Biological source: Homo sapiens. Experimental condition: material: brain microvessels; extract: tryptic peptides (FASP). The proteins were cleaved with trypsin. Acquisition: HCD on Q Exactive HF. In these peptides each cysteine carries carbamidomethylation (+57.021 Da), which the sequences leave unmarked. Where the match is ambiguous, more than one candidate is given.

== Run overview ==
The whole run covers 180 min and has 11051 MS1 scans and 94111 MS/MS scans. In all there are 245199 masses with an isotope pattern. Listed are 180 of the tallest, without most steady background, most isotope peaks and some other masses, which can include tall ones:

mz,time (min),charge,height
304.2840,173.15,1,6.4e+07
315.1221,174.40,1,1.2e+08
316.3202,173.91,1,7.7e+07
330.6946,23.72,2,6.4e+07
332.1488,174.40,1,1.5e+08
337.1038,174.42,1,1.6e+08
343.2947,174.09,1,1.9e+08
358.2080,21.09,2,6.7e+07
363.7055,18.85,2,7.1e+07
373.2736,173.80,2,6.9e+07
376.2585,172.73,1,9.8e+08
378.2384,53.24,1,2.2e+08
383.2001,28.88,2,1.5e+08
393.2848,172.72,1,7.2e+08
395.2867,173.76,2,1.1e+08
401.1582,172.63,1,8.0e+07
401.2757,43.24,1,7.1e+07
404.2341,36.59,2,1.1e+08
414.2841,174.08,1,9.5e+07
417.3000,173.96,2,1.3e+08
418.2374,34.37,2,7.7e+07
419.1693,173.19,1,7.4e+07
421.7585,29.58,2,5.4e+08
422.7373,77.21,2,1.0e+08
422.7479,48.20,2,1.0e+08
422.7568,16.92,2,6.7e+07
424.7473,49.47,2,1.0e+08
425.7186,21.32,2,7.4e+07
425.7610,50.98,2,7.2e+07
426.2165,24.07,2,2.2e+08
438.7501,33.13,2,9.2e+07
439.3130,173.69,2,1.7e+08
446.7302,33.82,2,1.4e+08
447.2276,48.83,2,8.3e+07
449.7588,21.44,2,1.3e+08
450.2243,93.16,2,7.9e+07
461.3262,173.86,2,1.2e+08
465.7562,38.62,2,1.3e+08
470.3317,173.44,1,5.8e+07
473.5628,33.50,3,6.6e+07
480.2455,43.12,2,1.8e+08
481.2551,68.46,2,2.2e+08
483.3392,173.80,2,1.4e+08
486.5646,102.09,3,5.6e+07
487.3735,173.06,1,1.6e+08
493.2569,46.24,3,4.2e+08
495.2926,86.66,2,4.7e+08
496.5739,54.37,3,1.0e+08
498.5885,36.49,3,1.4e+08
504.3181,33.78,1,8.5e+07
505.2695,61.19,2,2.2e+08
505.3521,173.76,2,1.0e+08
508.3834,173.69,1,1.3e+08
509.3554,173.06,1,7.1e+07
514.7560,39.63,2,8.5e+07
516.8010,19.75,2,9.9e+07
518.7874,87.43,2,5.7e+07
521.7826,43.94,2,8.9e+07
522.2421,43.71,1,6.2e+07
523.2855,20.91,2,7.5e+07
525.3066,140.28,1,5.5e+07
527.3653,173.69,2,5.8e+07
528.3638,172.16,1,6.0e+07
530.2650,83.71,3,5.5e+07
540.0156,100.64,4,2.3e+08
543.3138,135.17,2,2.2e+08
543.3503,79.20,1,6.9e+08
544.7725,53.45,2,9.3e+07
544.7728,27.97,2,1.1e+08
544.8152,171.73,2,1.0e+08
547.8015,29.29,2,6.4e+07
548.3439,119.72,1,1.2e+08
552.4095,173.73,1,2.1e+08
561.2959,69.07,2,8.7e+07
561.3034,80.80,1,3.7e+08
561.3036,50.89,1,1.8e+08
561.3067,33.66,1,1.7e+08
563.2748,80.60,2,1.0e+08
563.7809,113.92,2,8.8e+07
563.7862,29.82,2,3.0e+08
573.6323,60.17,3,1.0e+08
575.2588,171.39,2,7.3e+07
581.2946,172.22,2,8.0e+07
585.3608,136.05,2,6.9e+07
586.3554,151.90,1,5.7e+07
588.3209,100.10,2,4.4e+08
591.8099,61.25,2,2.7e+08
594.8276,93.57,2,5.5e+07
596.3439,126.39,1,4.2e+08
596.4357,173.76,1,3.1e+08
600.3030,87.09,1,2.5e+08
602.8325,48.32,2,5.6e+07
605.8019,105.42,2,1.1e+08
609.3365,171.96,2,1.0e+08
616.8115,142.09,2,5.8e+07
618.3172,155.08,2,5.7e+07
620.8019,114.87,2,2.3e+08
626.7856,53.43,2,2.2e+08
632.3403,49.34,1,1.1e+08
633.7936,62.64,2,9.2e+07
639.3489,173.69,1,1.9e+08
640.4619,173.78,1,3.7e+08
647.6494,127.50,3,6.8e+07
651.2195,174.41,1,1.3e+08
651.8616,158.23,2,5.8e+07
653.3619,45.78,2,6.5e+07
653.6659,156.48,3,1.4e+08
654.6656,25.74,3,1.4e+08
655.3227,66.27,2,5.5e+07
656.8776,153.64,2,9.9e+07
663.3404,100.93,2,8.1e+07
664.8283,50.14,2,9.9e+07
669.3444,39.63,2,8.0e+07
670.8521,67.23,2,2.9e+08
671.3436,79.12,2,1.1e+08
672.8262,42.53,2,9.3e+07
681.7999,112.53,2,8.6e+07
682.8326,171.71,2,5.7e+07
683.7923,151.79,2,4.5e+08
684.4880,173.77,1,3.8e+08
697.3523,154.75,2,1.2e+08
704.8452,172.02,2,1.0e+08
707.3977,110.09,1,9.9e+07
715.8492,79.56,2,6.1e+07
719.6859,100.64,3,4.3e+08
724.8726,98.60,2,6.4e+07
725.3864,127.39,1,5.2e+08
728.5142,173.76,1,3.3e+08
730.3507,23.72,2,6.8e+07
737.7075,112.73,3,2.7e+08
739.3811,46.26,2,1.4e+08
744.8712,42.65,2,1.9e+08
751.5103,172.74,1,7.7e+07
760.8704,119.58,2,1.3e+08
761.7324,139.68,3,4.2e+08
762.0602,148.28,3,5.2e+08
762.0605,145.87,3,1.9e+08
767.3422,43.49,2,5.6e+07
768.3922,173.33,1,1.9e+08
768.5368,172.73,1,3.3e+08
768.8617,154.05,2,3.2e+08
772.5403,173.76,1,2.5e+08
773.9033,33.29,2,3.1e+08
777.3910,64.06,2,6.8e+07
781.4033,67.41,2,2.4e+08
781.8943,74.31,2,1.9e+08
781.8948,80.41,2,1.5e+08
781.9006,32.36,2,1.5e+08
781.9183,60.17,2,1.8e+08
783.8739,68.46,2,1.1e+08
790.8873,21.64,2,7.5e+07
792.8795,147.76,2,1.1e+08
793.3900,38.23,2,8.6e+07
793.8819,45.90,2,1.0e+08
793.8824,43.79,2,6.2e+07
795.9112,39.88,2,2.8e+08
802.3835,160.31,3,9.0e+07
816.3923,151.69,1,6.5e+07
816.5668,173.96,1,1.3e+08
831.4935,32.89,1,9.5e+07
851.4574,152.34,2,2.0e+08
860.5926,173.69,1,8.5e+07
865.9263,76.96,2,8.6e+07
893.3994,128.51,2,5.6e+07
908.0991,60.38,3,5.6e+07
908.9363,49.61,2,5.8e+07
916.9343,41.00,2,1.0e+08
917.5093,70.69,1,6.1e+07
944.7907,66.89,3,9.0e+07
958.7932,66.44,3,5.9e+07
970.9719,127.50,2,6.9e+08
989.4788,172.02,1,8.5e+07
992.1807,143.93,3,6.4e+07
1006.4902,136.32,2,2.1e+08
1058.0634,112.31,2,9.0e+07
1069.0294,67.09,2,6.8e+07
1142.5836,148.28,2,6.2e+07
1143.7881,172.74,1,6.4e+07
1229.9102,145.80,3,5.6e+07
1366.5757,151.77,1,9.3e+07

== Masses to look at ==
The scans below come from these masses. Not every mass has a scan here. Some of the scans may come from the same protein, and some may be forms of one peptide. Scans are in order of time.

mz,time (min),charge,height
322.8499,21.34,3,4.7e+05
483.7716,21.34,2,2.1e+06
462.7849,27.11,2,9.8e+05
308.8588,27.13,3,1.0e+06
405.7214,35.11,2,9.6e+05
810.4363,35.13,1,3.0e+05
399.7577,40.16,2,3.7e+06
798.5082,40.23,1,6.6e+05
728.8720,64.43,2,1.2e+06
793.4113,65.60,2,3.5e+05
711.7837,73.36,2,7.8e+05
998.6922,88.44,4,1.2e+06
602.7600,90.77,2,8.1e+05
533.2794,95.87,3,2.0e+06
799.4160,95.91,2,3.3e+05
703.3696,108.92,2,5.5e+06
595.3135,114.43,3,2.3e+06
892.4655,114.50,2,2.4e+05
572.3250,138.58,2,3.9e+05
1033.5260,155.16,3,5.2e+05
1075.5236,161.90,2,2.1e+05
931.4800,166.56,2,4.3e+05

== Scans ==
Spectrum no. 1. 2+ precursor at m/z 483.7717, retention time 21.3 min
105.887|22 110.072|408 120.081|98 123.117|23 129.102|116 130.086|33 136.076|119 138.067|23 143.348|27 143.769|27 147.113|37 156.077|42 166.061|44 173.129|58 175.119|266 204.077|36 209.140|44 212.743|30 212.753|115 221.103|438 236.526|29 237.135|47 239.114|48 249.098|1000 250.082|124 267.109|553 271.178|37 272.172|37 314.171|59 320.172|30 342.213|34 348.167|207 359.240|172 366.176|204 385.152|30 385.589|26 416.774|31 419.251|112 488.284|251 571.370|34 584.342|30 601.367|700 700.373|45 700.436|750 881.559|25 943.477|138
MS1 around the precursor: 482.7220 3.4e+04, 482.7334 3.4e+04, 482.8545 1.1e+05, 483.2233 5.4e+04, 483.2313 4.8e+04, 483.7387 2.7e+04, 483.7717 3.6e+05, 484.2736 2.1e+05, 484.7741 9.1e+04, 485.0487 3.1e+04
Fragment assignments: {"175.119": "y1", "359.240": "y3", "488.284": "y4", "601.367": "y5", "700.436": "y6", "419.251": "y7++", "267.109": "b2", "366.176": "b3", "271.178": "y2-NH3", "342.213": "y3-NH3", "584.342": "y5-NH3", "249.098": "b2-H2O", "348.167": "b3-H2O", "239.114": "a2", "209.140": "int(HV-CO)", "237.135": "int(HV)", "314.171": "int(IEA)", "110.072": "Imm-H"}
Proposed sequence: EHVIEALR
ID confidence: high
From: Large ribosomal subunit protein uL16 (RPL10, P27635) (or a close relative)

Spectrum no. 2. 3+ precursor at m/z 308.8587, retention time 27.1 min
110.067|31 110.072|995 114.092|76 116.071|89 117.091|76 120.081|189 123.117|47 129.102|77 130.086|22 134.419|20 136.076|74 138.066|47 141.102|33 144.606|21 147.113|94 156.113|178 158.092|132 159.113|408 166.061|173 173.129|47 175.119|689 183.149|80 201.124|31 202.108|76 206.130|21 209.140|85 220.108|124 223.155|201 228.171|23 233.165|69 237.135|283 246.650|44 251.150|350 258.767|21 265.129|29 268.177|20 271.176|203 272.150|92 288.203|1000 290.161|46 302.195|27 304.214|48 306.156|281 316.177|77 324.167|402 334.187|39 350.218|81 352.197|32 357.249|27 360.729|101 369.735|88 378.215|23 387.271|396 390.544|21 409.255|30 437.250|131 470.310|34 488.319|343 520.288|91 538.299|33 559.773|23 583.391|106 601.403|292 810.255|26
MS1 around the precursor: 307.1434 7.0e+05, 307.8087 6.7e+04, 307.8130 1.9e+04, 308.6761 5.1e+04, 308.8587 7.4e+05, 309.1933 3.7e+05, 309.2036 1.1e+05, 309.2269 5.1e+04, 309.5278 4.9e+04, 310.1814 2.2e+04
Fragment assignments: {"175.119": "y1", "288.203": "y2", "144.606": "y2++", "387.271": "y3", "488.319": "y4", "601.403": "y5", "369.735": "y6++", "324.167": "b3", "437.250": "b4", "538.299": "b5", "158.092": "y1-NH3", "271.176": "y2-NH3", "470.310": "y4-H2O", "583.391": "y5-H2O", "360.729": "y6-H2O++", "306.156": "b3-H2O", "520.288": "b5-H2O", "159.113": "a2", "409.255": "a4", "173.129": "int(TV-CO)", "201.124": "int(TV)", "209.140": "int(VH-CO)", "223.155": "int(HL-CO)", "237.135": "int(VH)", "251.150": "int(HL)", "334.187": "int(HLT-H2O)", "350.218": "int(VHL)", "352.197": "int(HLT)", "110.072": "Imm-H"}
Proposed sequence: SVHLTVLR
ID confidence: high
From: Noggin (NOG, Q13253)

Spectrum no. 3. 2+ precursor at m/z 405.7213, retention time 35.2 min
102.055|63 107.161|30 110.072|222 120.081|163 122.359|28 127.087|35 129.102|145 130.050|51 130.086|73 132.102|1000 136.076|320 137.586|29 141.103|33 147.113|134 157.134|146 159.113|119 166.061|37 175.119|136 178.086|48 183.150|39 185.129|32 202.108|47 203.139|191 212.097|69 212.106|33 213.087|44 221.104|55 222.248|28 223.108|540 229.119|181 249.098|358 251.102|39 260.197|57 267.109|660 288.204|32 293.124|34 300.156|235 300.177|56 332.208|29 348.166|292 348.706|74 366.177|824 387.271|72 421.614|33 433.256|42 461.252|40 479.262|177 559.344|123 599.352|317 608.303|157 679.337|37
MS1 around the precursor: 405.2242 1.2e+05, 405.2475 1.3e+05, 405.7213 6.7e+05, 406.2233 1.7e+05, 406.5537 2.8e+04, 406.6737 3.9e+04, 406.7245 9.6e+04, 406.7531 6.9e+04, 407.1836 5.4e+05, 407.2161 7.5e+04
Compared with scan 1, this peptide measures about 156.10 Da lighter. The peaks in common include scan 1's b2 and b3. Moved by the same mass: scan 1's y3 to 203.139 (y2 here).
Fragment assignments: {"132.102": "y1", "203.139": "y2", "267.109": "b2", "366.177": "b3", "479.262": "b4", "608.303": "b5", "679.337": "b6", "185.129": "y2-H2O", "249.098": "b2-H2O", "348.166": "b3-H2O", "461.252": "b4-H2O", "102.055": "a1", "110.072": "Imm-H"}
Proposed sequence: EHVIEAL
ID confidence: fairly high
From: Large ribosomal subunit protein uL16 (RPL10, P27635) (or a close relative)

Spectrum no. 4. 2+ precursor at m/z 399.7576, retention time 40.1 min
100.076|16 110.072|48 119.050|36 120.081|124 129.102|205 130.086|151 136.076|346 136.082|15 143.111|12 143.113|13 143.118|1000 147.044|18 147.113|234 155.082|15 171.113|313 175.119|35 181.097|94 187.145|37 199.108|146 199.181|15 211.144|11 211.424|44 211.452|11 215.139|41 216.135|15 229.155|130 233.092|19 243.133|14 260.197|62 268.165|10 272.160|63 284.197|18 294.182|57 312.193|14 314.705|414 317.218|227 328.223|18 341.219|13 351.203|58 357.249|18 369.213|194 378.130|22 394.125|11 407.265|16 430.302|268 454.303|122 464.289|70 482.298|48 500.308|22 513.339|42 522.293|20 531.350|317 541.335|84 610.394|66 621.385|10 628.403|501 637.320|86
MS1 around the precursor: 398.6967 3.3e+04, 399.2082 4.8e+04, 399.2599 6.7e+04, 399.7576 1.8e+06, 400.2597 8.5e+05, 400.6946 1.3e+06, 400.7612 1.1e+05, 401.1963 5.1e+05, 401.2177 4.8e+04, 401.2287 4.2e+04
Fragment assignments: {"147.113": "y1", "260.197": "y2", "317.218": "y3", "430.302": "y4", "531.350": "y5", "628.403": "y6", "314.705": "y6++", "171.113": "b2", "268.165": "b3", "369.213": "b4", "482.298": "b5", "129.102": "y1-H2O", "130.086": "y1-NH3", "513.339": "y5-H2O", "610.394": "y6-H2O", "351.203": "b4-H2O", "464.289": "b5-H2O", "143.118": "a2", "341.219": "a4", "454.303": "a5", "181.097": "int(PT-H2O)", "187.145": "int(TL-CO)", "199.108": "int(PT)", "215.139": "int(TL)", "272.160": "int(TLG)", "284.197": "int(LGL)", "294.182": "int(PTL-H2O)", "312.193": "int(PTL)"}
Proposed sequence: AVPTLGLK
ID confidence: high
From: Cytochrome c oxidase subunit 2 (MT-CO2, P00403)

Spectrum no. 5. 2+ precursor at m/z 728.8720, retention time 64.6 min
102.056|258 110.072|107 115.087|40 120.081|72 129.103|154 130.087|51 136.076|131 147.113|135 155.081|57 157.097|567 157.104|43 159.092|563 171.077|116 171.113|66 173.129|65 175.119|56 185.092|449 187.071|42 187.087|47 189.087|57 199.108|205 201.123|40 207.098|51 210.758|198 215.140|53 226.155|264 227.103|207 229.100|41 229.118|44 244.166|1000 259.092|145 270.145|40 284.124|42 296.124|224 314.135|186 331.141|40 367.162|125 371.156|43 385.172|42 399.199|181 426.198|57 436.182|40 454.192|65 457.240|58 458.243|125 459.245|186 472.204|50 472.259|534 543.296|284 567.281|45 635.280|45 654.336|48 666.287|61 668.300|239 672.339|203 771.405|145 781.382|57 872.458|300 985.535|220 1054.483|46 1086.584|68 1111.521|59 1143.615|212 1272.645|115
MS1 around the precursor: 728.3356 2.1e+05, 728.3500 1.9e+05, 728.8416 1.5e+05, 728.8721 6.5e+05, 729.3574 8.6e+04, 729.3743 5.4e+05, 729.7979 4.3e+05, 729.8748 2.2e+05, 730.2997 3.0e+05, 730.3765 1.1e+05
Fragment assignments: {"147.113": "y1", "244.166": "y2", "472.259": "y4", "543.296": "y5", "672.339": "y6", "771.405": "y7", "872.458": "y8", "985.535": "y9", "1086.584": "y10", "1143.615": "y11", "1272.645": "y12", "185.092": "b2", "314.135": "b3", "371.156": "b4", "472.204": "b5", "129.103": "y1-H2O", "130.087": "y1-NH3", "226.155": "y2-H2O", "296.124": "b3-H2O", "454.192": "b5-H2O", "567.281": "b6-H2O", "157.097": "a2", "173.129": "int(TV-CO)", "187.071": "int(EG)", "199.108": "int(PE-CO)", "201.123": "int(TV)", "215.140": "int(TL)", "227.103": "int(PE)", "229.100": "int(PM)", "229.118": "int(VE)", "284.124": "int(PEG)", "385.172": "int(PEGT)", "102.056": "Imm-E"}
Proposed sequence: SPEGTLTVEAPMPK
ID confidence: high
From: Heat shock protein beta-1 (HSPB1, P04792)

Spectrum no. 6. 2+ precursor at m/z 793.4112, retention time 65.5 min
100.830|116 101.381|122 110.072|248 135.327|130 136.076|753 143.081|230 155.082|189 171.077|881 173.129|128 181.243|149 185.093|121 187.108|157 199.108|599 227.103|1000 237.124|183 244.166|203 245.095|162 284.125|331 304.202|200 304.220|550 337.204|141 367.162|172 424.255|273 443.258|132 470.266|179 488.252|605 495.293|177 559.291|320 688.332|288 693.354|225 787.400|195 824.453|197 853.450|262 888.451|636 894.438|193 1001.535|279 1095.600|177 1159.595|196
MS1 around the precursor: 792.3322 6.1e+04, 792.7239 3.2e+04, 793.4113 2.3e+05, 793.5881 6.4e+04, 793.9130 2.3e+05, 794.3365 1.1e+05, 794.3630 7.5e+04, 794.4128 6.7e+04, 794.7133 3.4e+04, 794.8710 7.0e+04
Fragment assignments: {"244.166": "y2", "488.252": "y4", "559.291": "y5", "688.332": "y6", "787.400": "y7", "888.451": "y8", "1001.535": "y9", "1159.595": "y11", "693.354": "y13++", "424.255": "y4-CH4SO", "495.293": "y5-CH4SO", "824.453": "y8-CH4SO", "1095.600": "y11-CH4SO", "173.129": "a2", "284.125": "int(PEG)"}
Proposed sequence: LSPEGTLTVEAPM(ox)PK
ID confidence: medium
Other possibilities: LSPEGTLTVEAP(ox)MPK - very low
The site of the modification is ambiguous.
From: Heat shock protein beta-1 (HSPB1, P04792)

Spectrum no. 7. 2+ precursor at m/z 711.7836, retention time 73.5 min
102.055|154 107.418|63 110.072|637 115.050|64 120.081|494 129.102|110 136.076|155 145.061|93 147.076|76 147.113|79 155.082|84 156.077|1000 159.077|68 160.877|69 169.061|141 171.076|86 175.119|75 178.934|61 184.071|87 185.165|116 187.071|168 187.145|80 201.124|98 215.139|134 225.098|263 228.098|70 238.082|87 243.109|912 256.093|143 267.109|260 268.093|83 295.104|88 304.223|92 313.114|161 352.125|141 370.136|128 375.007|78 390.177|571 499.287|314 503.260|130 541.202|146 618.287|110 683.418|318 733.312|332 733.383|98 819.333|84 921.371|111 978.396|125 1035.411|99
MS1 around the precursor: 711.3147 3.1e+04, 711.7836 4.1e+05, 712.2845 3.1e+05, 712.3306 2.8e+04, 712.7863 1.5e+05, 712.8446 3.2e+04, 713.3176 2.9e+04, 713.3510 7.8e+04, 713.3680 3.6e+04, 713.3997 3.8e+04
Fragment assignments: {"156.077": "y1", "243.109": "y2", "390.177": "y3", "503.260": "y4", "618.287": "y5", "733.312": "y6", "921.371": "y8", "978.396": "y9", "1035.411": "y10", "187.071": "b2", "225.098": "y2-H2O", "169.061": "b2-H2O", "256.093": "b3-H2O", "313.114": "b4-H2O", "370.136": "b5-H2O", "541.202": "b8-H2O", "102.055": "a1", "159.077": "a2", "115.050": "int(GG)", "145.061": "int(GS)", "110.072": "Imm-H", "120.081": "Imm-F"}
Proposed sequence: EGSGGGGGMDDIFSH
ID confidence: high
From: DnaJ homolog subfamily A member 2 (DNAJA2, O60884)

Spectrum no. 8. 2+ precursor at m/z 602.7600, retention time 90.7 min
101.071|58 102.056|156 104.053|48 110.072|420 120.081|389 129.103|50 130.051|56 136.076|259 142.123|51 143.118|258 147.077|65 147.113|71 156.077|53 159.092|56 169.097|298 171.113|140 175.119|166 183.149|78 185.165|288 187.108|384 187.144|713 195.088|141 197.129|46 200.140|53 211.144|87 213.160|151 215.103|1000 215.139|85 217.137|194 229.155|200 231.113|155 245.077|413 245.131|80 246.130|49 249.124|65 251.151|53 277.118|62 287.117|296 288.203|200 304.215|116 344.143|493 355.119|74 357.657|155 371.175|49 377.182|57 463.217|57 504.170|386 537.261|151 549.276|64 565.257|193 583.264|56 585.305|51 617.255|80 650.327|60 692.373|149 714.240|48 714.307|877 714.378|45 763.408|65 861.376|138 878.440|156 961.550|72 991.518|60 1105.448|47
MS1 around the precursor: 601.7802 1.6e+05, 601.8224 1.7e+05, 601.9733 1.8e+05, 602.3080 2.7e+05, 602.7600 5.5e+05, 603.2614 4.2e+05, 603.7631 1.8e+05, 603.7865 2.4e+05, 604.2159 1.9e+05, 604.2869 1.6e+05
Fragment assignments: {"287.117": "y2", "504.170": "y4", "617.255": "y5", "714.307": "y6", "357.657": "y6++", "1105.448": "y9", "215.103": "b2", "344.143": "b3", "861.376": "b7", "187.108": "a2", "183.149": "int(PL-CO)", "195.088": "int(GH)", "211.144": "int(PL)", "245.077": "int(DE)", "245.131": "int(FP)", "249.124": "int(EF-CO)", "277.118": "int(EF)", "355.119": "int(CGH)", "371.175": "int(PLC)", "565.257": "int(PLCGH)", "102.056": "Imm-E", "104.053": "Imm-M", "110.072": "Imm-H", "120.081": "Imm-F"}
Proposed sequence: VDEFPLCGHM
ID confidence: high
From: Large ribosomal subunit protein uL16 (RPL10, P27635)

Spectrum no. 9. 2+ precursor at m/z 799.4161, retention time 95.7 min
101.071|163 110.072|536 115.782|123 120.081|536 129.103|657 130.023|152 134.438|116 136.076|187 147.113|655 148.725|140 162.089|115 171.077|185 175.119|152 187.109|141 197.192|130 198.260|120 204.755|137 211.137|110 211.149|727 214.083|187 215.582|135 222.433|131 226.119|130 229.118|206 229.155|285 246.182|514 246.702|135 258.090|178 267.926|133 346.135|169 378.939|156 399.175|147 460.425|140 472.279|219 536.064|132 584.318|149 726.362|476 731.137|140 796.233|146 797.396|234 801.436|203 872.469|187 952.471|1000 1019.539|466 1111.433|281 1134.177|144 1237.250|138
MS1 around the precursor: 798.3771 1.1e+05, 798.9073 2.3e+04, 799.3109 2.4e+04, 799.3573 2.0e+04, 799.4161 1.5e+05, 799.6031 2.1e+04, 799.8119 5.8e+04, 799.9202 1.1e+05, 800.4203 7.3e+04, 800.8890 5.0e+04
Fragment assignments: {"147.113": "y1", "246.182": "y2", "801.436": "y7", "872.469": "y8", "1019.539": "y9", "229.118": "b2", "726.362": "b6", "797.396": "b7", "129.103": "y1-H2O", "229.155": "y2-NH3", "399.175": "int(NHF)", "110.072": "Imm-H", "120.081": "Imm-F"}
Proposed sequence: LDVNHFAPDELTVK
ID confidence: fairly high
From: Heat shock protein beta-1 (HSPB1, P04792)

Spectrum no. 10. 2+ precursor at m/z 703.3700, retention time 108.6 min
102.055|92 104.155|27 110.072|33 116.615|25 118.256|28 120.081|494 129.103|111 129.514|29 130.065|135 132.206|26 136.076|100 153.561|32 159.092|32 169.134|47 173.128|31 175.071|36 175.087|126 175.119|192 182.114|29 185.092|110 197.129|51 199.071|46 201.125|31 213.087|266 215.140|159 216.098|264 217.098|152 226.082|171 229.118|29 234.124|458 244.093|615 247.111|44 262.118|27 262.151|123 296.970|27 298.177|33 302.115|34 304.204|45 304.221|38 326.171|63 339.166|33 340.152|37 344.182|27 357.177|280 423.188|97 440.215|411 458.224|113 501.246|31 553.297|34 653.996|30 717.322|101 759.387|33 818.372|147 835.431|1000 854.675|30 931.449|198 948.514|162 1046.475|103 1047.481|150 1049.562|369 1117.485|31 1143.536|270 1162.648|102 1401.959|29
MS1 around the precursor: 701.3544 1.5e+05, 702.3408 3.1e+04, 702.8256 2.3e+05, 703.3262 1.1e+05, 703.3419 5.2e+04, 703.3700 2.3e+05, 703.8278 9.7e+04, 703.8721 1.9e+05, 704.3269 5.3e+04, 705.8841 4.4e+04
Fragment assignments: {"175.119": "y1", "262.151": "y2", "835.431": "y7", "948.514": "y8", "1049.562": "y9", "1162.648": "y10", "244.093": "b2", "357.177": "b3", "458.224": "b4", "226.082": "b2-H2O", "339.166": "b3-H2O", "340.152": "b3-NH3", "440.215": "b4-H2O", "553.297": "b5-H2O", "216.098": "a2", "169.134": "int(PV-CO)", "173.128": "int(VT-CO)", "197.129": "int(PV)", "201.125": "int(VT)", "215.140": "int(IT)", "298.177": "int(PVT)", "326.171": "int(EIT-H2O)", "344.182": "int(EIT)", "102.055": "Imm-E", "120.081": "Imm-F"}
Proposed sequence: NEITIPVTFESR
ID confidence: high
From: Heat shock protein beta-1 (HSPB1, P04792)

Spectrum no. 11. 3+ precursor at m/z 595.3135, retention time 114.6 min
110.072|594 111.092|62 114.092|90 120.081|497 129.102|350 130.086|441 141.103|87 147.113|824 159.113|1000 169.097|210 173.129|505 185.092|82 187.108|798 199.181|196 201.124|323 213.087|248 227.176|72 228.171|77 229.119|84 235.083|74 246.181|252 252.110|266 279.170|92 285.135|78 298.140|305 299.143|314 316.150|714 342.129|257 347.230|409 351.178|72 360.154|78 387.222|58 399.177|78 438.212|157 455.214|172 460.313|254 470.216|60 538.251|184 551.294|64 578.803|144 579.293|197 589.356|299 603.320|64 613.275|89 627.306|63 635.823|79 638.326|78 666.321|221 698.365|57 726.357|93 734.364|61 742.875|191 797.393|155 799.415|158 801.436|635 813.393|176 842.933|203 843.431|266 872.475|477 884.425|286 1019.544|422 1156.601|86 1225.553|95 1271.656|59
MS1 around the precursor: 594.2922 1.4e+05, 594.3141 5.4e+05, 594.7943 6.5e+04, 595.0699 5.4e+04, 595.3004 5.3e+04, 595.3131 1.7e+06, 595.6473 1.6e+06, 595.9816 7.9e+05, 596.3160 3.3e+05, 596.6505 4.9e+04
Relative to scan 9, this peptide measures about 186.10 Da heavier. Recurring here: scan 9's y1, y2, y7, y8 and y9.
Fragment assignments: {"147.113": "y1", "246.181": "y2", "347.230": "y3", "460.313": "y4", "589.356": "y5", "801.436": "y7", "872.475": "y8", "1019.544": "y9", "1156.601": "y10", "578.803": "y10++", "635.823": "y11++", "742.875": "y13++", "799.415": "y14++", "842.933": "y15++", "187.108": "b2", "129.102": "y1-H2O", "130.086": "y1-NH3", "228.171": "y2-H2O", "734.364": "y13-NH3++", "169.097": "b2-H2O", "159.113": "a2", "173.129": "int(SL-CO)", "185.092": "int(PD-CO)", "201.124": "int(SL)", "213.087": "int(PD)", "229.119": "int(LD)", "252.110": "int(NH)", "285.135": "int(HF)", "298.140": "int(SLD-H2O)", "316.150": "int(SLD)", "342.129": "int(PDE)", "351.178": "int(VNH)", "399.177": "int(NHF)", "455.214": "int(PDEL)", "470.216": "int(NHFA)", "110.072": "Imm-H", "120.081": "Imm-F", "843.431": "y15++ isotope"}
Proposed sequence: VSLDVNHFAPDELTVK
ID confidence: high
From: Heat shock protein beta-1 (HSPB1, P04792)

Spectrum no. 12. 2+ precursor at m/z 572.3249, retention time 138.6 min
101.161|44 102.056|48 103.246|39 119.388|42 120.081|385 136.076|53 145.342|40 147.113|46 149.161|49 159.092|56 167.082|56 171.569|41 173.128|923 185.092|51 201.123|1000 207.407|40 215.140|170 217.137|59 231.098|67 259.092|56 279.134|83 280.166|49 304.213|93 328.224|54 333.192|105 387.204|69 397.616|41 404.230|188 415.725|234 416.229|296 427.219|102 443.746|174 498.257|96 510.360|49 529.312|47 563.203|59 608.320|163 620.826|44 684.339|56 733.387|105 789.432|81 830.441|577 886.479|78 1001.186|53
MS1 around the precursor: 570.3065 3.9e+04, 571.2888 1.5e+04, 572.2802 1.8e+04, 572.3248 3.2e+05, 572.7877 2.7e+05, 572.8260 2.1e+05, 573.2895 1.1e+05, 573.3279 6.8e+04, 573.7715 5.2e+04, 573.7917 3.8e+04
Fragment assignments: {"147.113": "y1", "333.192": "y2", "404.230": "y3", "733.387": "y6", "830.441": "y7", "415.725": "y7++", "201.123": "b2", "387.204": "y3-NH3", "173.128": "a2", "167.082": "int(PS-H2O)", "185.092": "int(PS)", "427.219": "int(PSLE)", "498.257": "int(PSLEA)", "684.339": "int(PSLEAW)", "102.056": "Imm-E", "159.092": "Imm-W"}
Proposed sequence: SLLPSLEAWK
ID confidence: high
From: D-3-phosphoglycerate dehydrogenase (PHGDH, O43175)

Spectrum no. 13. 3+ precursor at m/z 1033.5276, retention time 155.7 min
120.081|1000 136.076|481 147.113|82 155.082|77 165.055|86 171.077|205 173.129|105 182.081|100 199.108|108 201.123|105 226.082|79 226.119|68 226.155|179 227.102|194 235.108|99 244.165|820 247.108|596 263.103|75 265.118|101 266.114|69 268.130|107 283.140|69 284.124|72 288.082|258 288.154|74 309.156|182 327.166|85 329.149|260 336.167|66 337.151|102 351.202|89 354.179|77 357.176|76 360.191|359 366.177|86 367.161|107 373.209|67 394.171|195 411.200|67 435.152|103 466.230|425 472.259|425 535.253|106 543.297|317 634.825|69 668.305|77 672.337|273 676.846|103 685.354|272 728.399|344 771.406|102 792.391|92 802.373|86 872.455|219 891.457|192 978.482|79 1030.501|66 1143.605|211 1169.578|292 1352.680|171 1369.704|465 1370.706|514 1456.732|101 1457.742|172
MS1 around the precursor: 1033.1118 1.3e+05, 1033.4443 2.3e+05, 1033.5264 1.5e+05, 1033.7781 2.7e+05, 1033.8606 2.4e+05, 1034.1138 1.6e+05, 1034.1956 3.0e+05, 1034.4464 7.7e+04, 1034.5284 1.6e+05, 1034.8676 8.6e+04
Against scan 5, this peptide measures about 1641.83 Da heavier. The peaks in common include that scan's y1, y2, y4, y5, y6, y7, y8 and y11.
Fragment assignments: {"147.113": "y1", "244.165": "y2", "472.259": "y4", "543.297": "y5", "672.337": "y6", "771.406": "y7", "872.455": "y8", "1143.605": "y11", "1369.704": "y13", "685.354": "y13++", "1456.732": "y14", "265.118": "b2", "728.399": "b7", "1169.578": "b11", "226.155": "y2-H2O", "1352.680": "y13-NH3", "676.846": "y13-NH3++", "247.108": "b2-H2O", "360.191": "b3-H2O", "155.082": "int(PG)", "173.129": "int(SL-CO)", "199.108": "int(PT)", "201.123": "int(SL)", "227.102": "int(PE)", "266.114": "int(PEG-H2O)", "284.124": "int(PEG)", "288.154": "int(SSL)", "309.156": "int(PTQ-H2O)", "327.166": "int(PTQ)", "351.202": "int(PPGV)", "373.209": "int(GTLT)", "466.230": "int(PPGVD)", "136.076": "Imm-Y", "1370.706": "y13 isotope", "1457.742": "y14 isotope"}
Proposed sequence: YTLPPGVDPTQVSSSLSPEGTLTVEAPMPK
ID confidence: fairly high
From: Heat shock protein beta-1 (HSPB1, P04792)

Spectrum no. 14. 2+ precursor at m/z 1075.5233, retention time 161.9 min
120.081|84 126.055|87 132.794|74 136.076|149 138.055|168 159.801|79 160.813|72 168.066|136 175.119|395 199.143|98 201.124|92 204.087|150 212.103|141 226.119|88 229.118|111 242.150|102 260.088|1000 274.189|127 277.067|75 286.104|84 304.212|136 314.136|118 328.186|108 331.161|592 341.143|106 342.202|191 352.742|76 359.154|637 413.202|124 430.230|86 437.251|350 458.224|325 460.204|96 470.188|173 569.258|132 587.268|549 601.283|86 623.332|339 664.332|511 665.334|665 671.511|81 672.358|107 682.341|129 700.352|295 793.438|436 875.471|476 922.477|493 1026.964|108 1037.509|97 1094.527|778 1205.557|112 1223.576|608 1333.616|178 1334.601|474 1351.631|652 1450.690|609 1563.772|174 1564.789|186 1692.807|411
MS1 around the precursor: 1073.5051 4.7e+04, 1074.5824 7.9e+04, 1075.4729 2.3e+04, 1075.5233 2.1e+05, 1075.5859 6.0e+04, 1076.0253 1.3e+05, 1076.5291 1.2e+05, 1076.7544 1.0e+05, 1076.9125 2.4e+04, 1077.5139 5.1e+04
Fragment assignments: {"175.119": "y1", "274.189": "y2", "437.251": "y3", "623.332": "y4", "793.438": "y6", "922.477": "y7", "1037.509": "y8", "1094.527": "y9", "1223.576": "y10", "1351.631": "y11", "1450.690": "y12", "1563.772": "y13", "1692.807": "y14", "260.088": "b3", "359.154": "b4", "458.224": "b5", "587.268": "b6", "700.352": "b7", "1205.557": "y10-H2O", "1333.616": "y11-H2O", "1334.601": "y11-NH3", "341.143": "b4-H2O", "569.258": "b6-H2O", "682.341": "b7-H2O", "331.161": "a4", "430.230": "a5", "672.358": "a7", "199.143": "int(VV)", "201.124": "int(VE-CO)", "229.118": "int(VE)", "328.186": "int(VVE)", "342.202": "int(VEL)", "136.076": "Imm-Y"}
Proposed sequence: SGDVVELVQEGDEGLWYVR
ID confidence: high
From: Guanine nucleotide exchange factor DBS (MCF2L, O15068)

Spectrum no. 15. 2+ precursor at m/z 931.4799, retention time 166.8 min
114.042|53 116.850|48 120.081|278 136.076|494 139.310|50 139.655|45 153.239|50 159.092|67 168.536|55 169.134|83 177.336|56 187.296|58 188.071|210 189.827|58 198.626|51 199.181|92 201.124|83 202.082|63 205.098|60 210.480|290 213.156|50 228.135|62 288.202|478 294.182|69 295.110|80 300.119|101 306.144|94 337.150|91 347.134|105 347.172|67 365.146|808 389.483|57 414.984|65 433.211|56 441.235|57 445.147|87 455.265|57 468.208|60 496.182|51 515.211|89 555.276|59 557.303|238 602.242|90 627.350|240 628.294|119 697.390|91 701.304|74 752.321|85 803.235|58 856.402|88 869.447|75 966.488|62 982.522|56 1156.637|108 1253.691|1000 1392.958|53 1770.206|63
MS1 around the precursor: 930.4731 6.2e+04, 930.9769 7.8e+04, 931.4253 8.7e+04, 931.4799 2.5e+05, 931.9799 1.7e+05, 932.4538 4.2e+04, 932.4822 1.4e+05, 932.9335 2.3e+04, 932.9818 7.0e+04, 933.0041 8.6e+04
Fragment assignments: {"288.202": "y2", "557.303": "y5", "1156.637": "y10", "1253.691": "y11", "627.350": "y11++", "202.082": "b2", "365.146": "b3", "496.182": "b4", "347.134": "b3-H2O", "337.150": "a3", "295.110": "int(YM)", "455.265": "int(PPLF)", "697.390": "int(PPLFLE)", "120.081": "Imm-F", "136.076": "Imm-Y"}
Proposed sequence: NSYMLPPLFLEPGDLR
ID confidence: fairly high
From: Cytochrome c oxidase subunit 2 (MT-CO2, P00403)

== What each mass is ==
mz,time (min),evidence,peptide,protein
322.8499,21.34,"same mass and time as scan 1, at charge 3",EHVIEALR,RPL10 (or a close relative)
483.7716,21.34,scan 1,EHVIEALR,RPL10 (or a close relative)
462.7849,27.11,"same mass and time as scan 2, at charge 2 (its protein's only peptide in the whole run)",SVHLTVLR,NOG (rests on one peptide)
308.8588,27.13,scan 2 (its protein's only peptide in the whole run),SVHLTVLR,NOG (rests on one peptide)
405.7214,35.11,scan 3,EHVIEAL,RPL10 (or a close relative)
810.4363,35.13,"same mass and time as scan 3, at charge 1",EHVIEAL,RPL10 (or a close relative)
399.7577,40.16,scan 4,AVPTLGLK,MT-CO2
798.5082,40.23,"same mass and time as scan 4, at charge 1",AVPTLGLK,MT-CO2
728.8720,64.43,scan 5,SPEGTLTVEAPMPK,HSPB1
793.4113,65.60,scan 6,LSPEGTLTVEAPM(ox)PK (site uncertain),HSPB1
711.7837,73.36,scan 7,EGSGGGGGMDDIFSH,DNAJA2
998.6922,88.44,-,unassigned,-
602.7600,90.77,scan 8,VDEFPLCGHM,RPL10
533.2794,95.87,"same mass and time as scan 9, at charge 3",LDVNHFAPDELTVK,HSPB1
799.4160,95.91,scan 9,LDVNHFAPDELTVK,HSPB1
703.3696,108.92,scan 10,NEITIPVTFESR,HSPB1
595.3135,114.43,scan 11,VSLDVNHFAPDELTVK,HSPB1
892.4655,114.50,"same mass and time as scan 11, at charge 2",VSLDVNHFAPDELTVK,HSPB1
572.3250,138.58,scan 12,SLLPSLEAWK,PHGDH
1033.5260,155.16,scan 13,YTLPPGVDPTQVSSSLSPEGTLTVEAPMPK,HSPB1
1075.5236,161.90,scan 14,SGDVVELVQEGDEGLWYVR,MCF2L
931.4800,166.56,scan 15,NSYMLPPLFLEPGDLR,MT-CO2

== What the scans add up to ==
- Scans 1, 3 and 8: 3 peptides of Large ribosomal subunit protein uL16 (RPL10, P27635). These scans cover residues 43-52 and 146-153 of its 214 residues. 2 of the peptides could also come from a close relative.
- Scans 4 and 15: 2 peptides of Cytochrome c oxidase subunit 2 (MT-CO2, P00403). These scans cover residues 119-134 and 164-171 of its 227 residues.
- Scans 5, 6, 9, 10, 11 and 13: 6 peptides of Heat shock protein beta-1 (HSPB1, P04792). These scans cover residues 97-112, 142-171 and 177-188 of its 205 residues.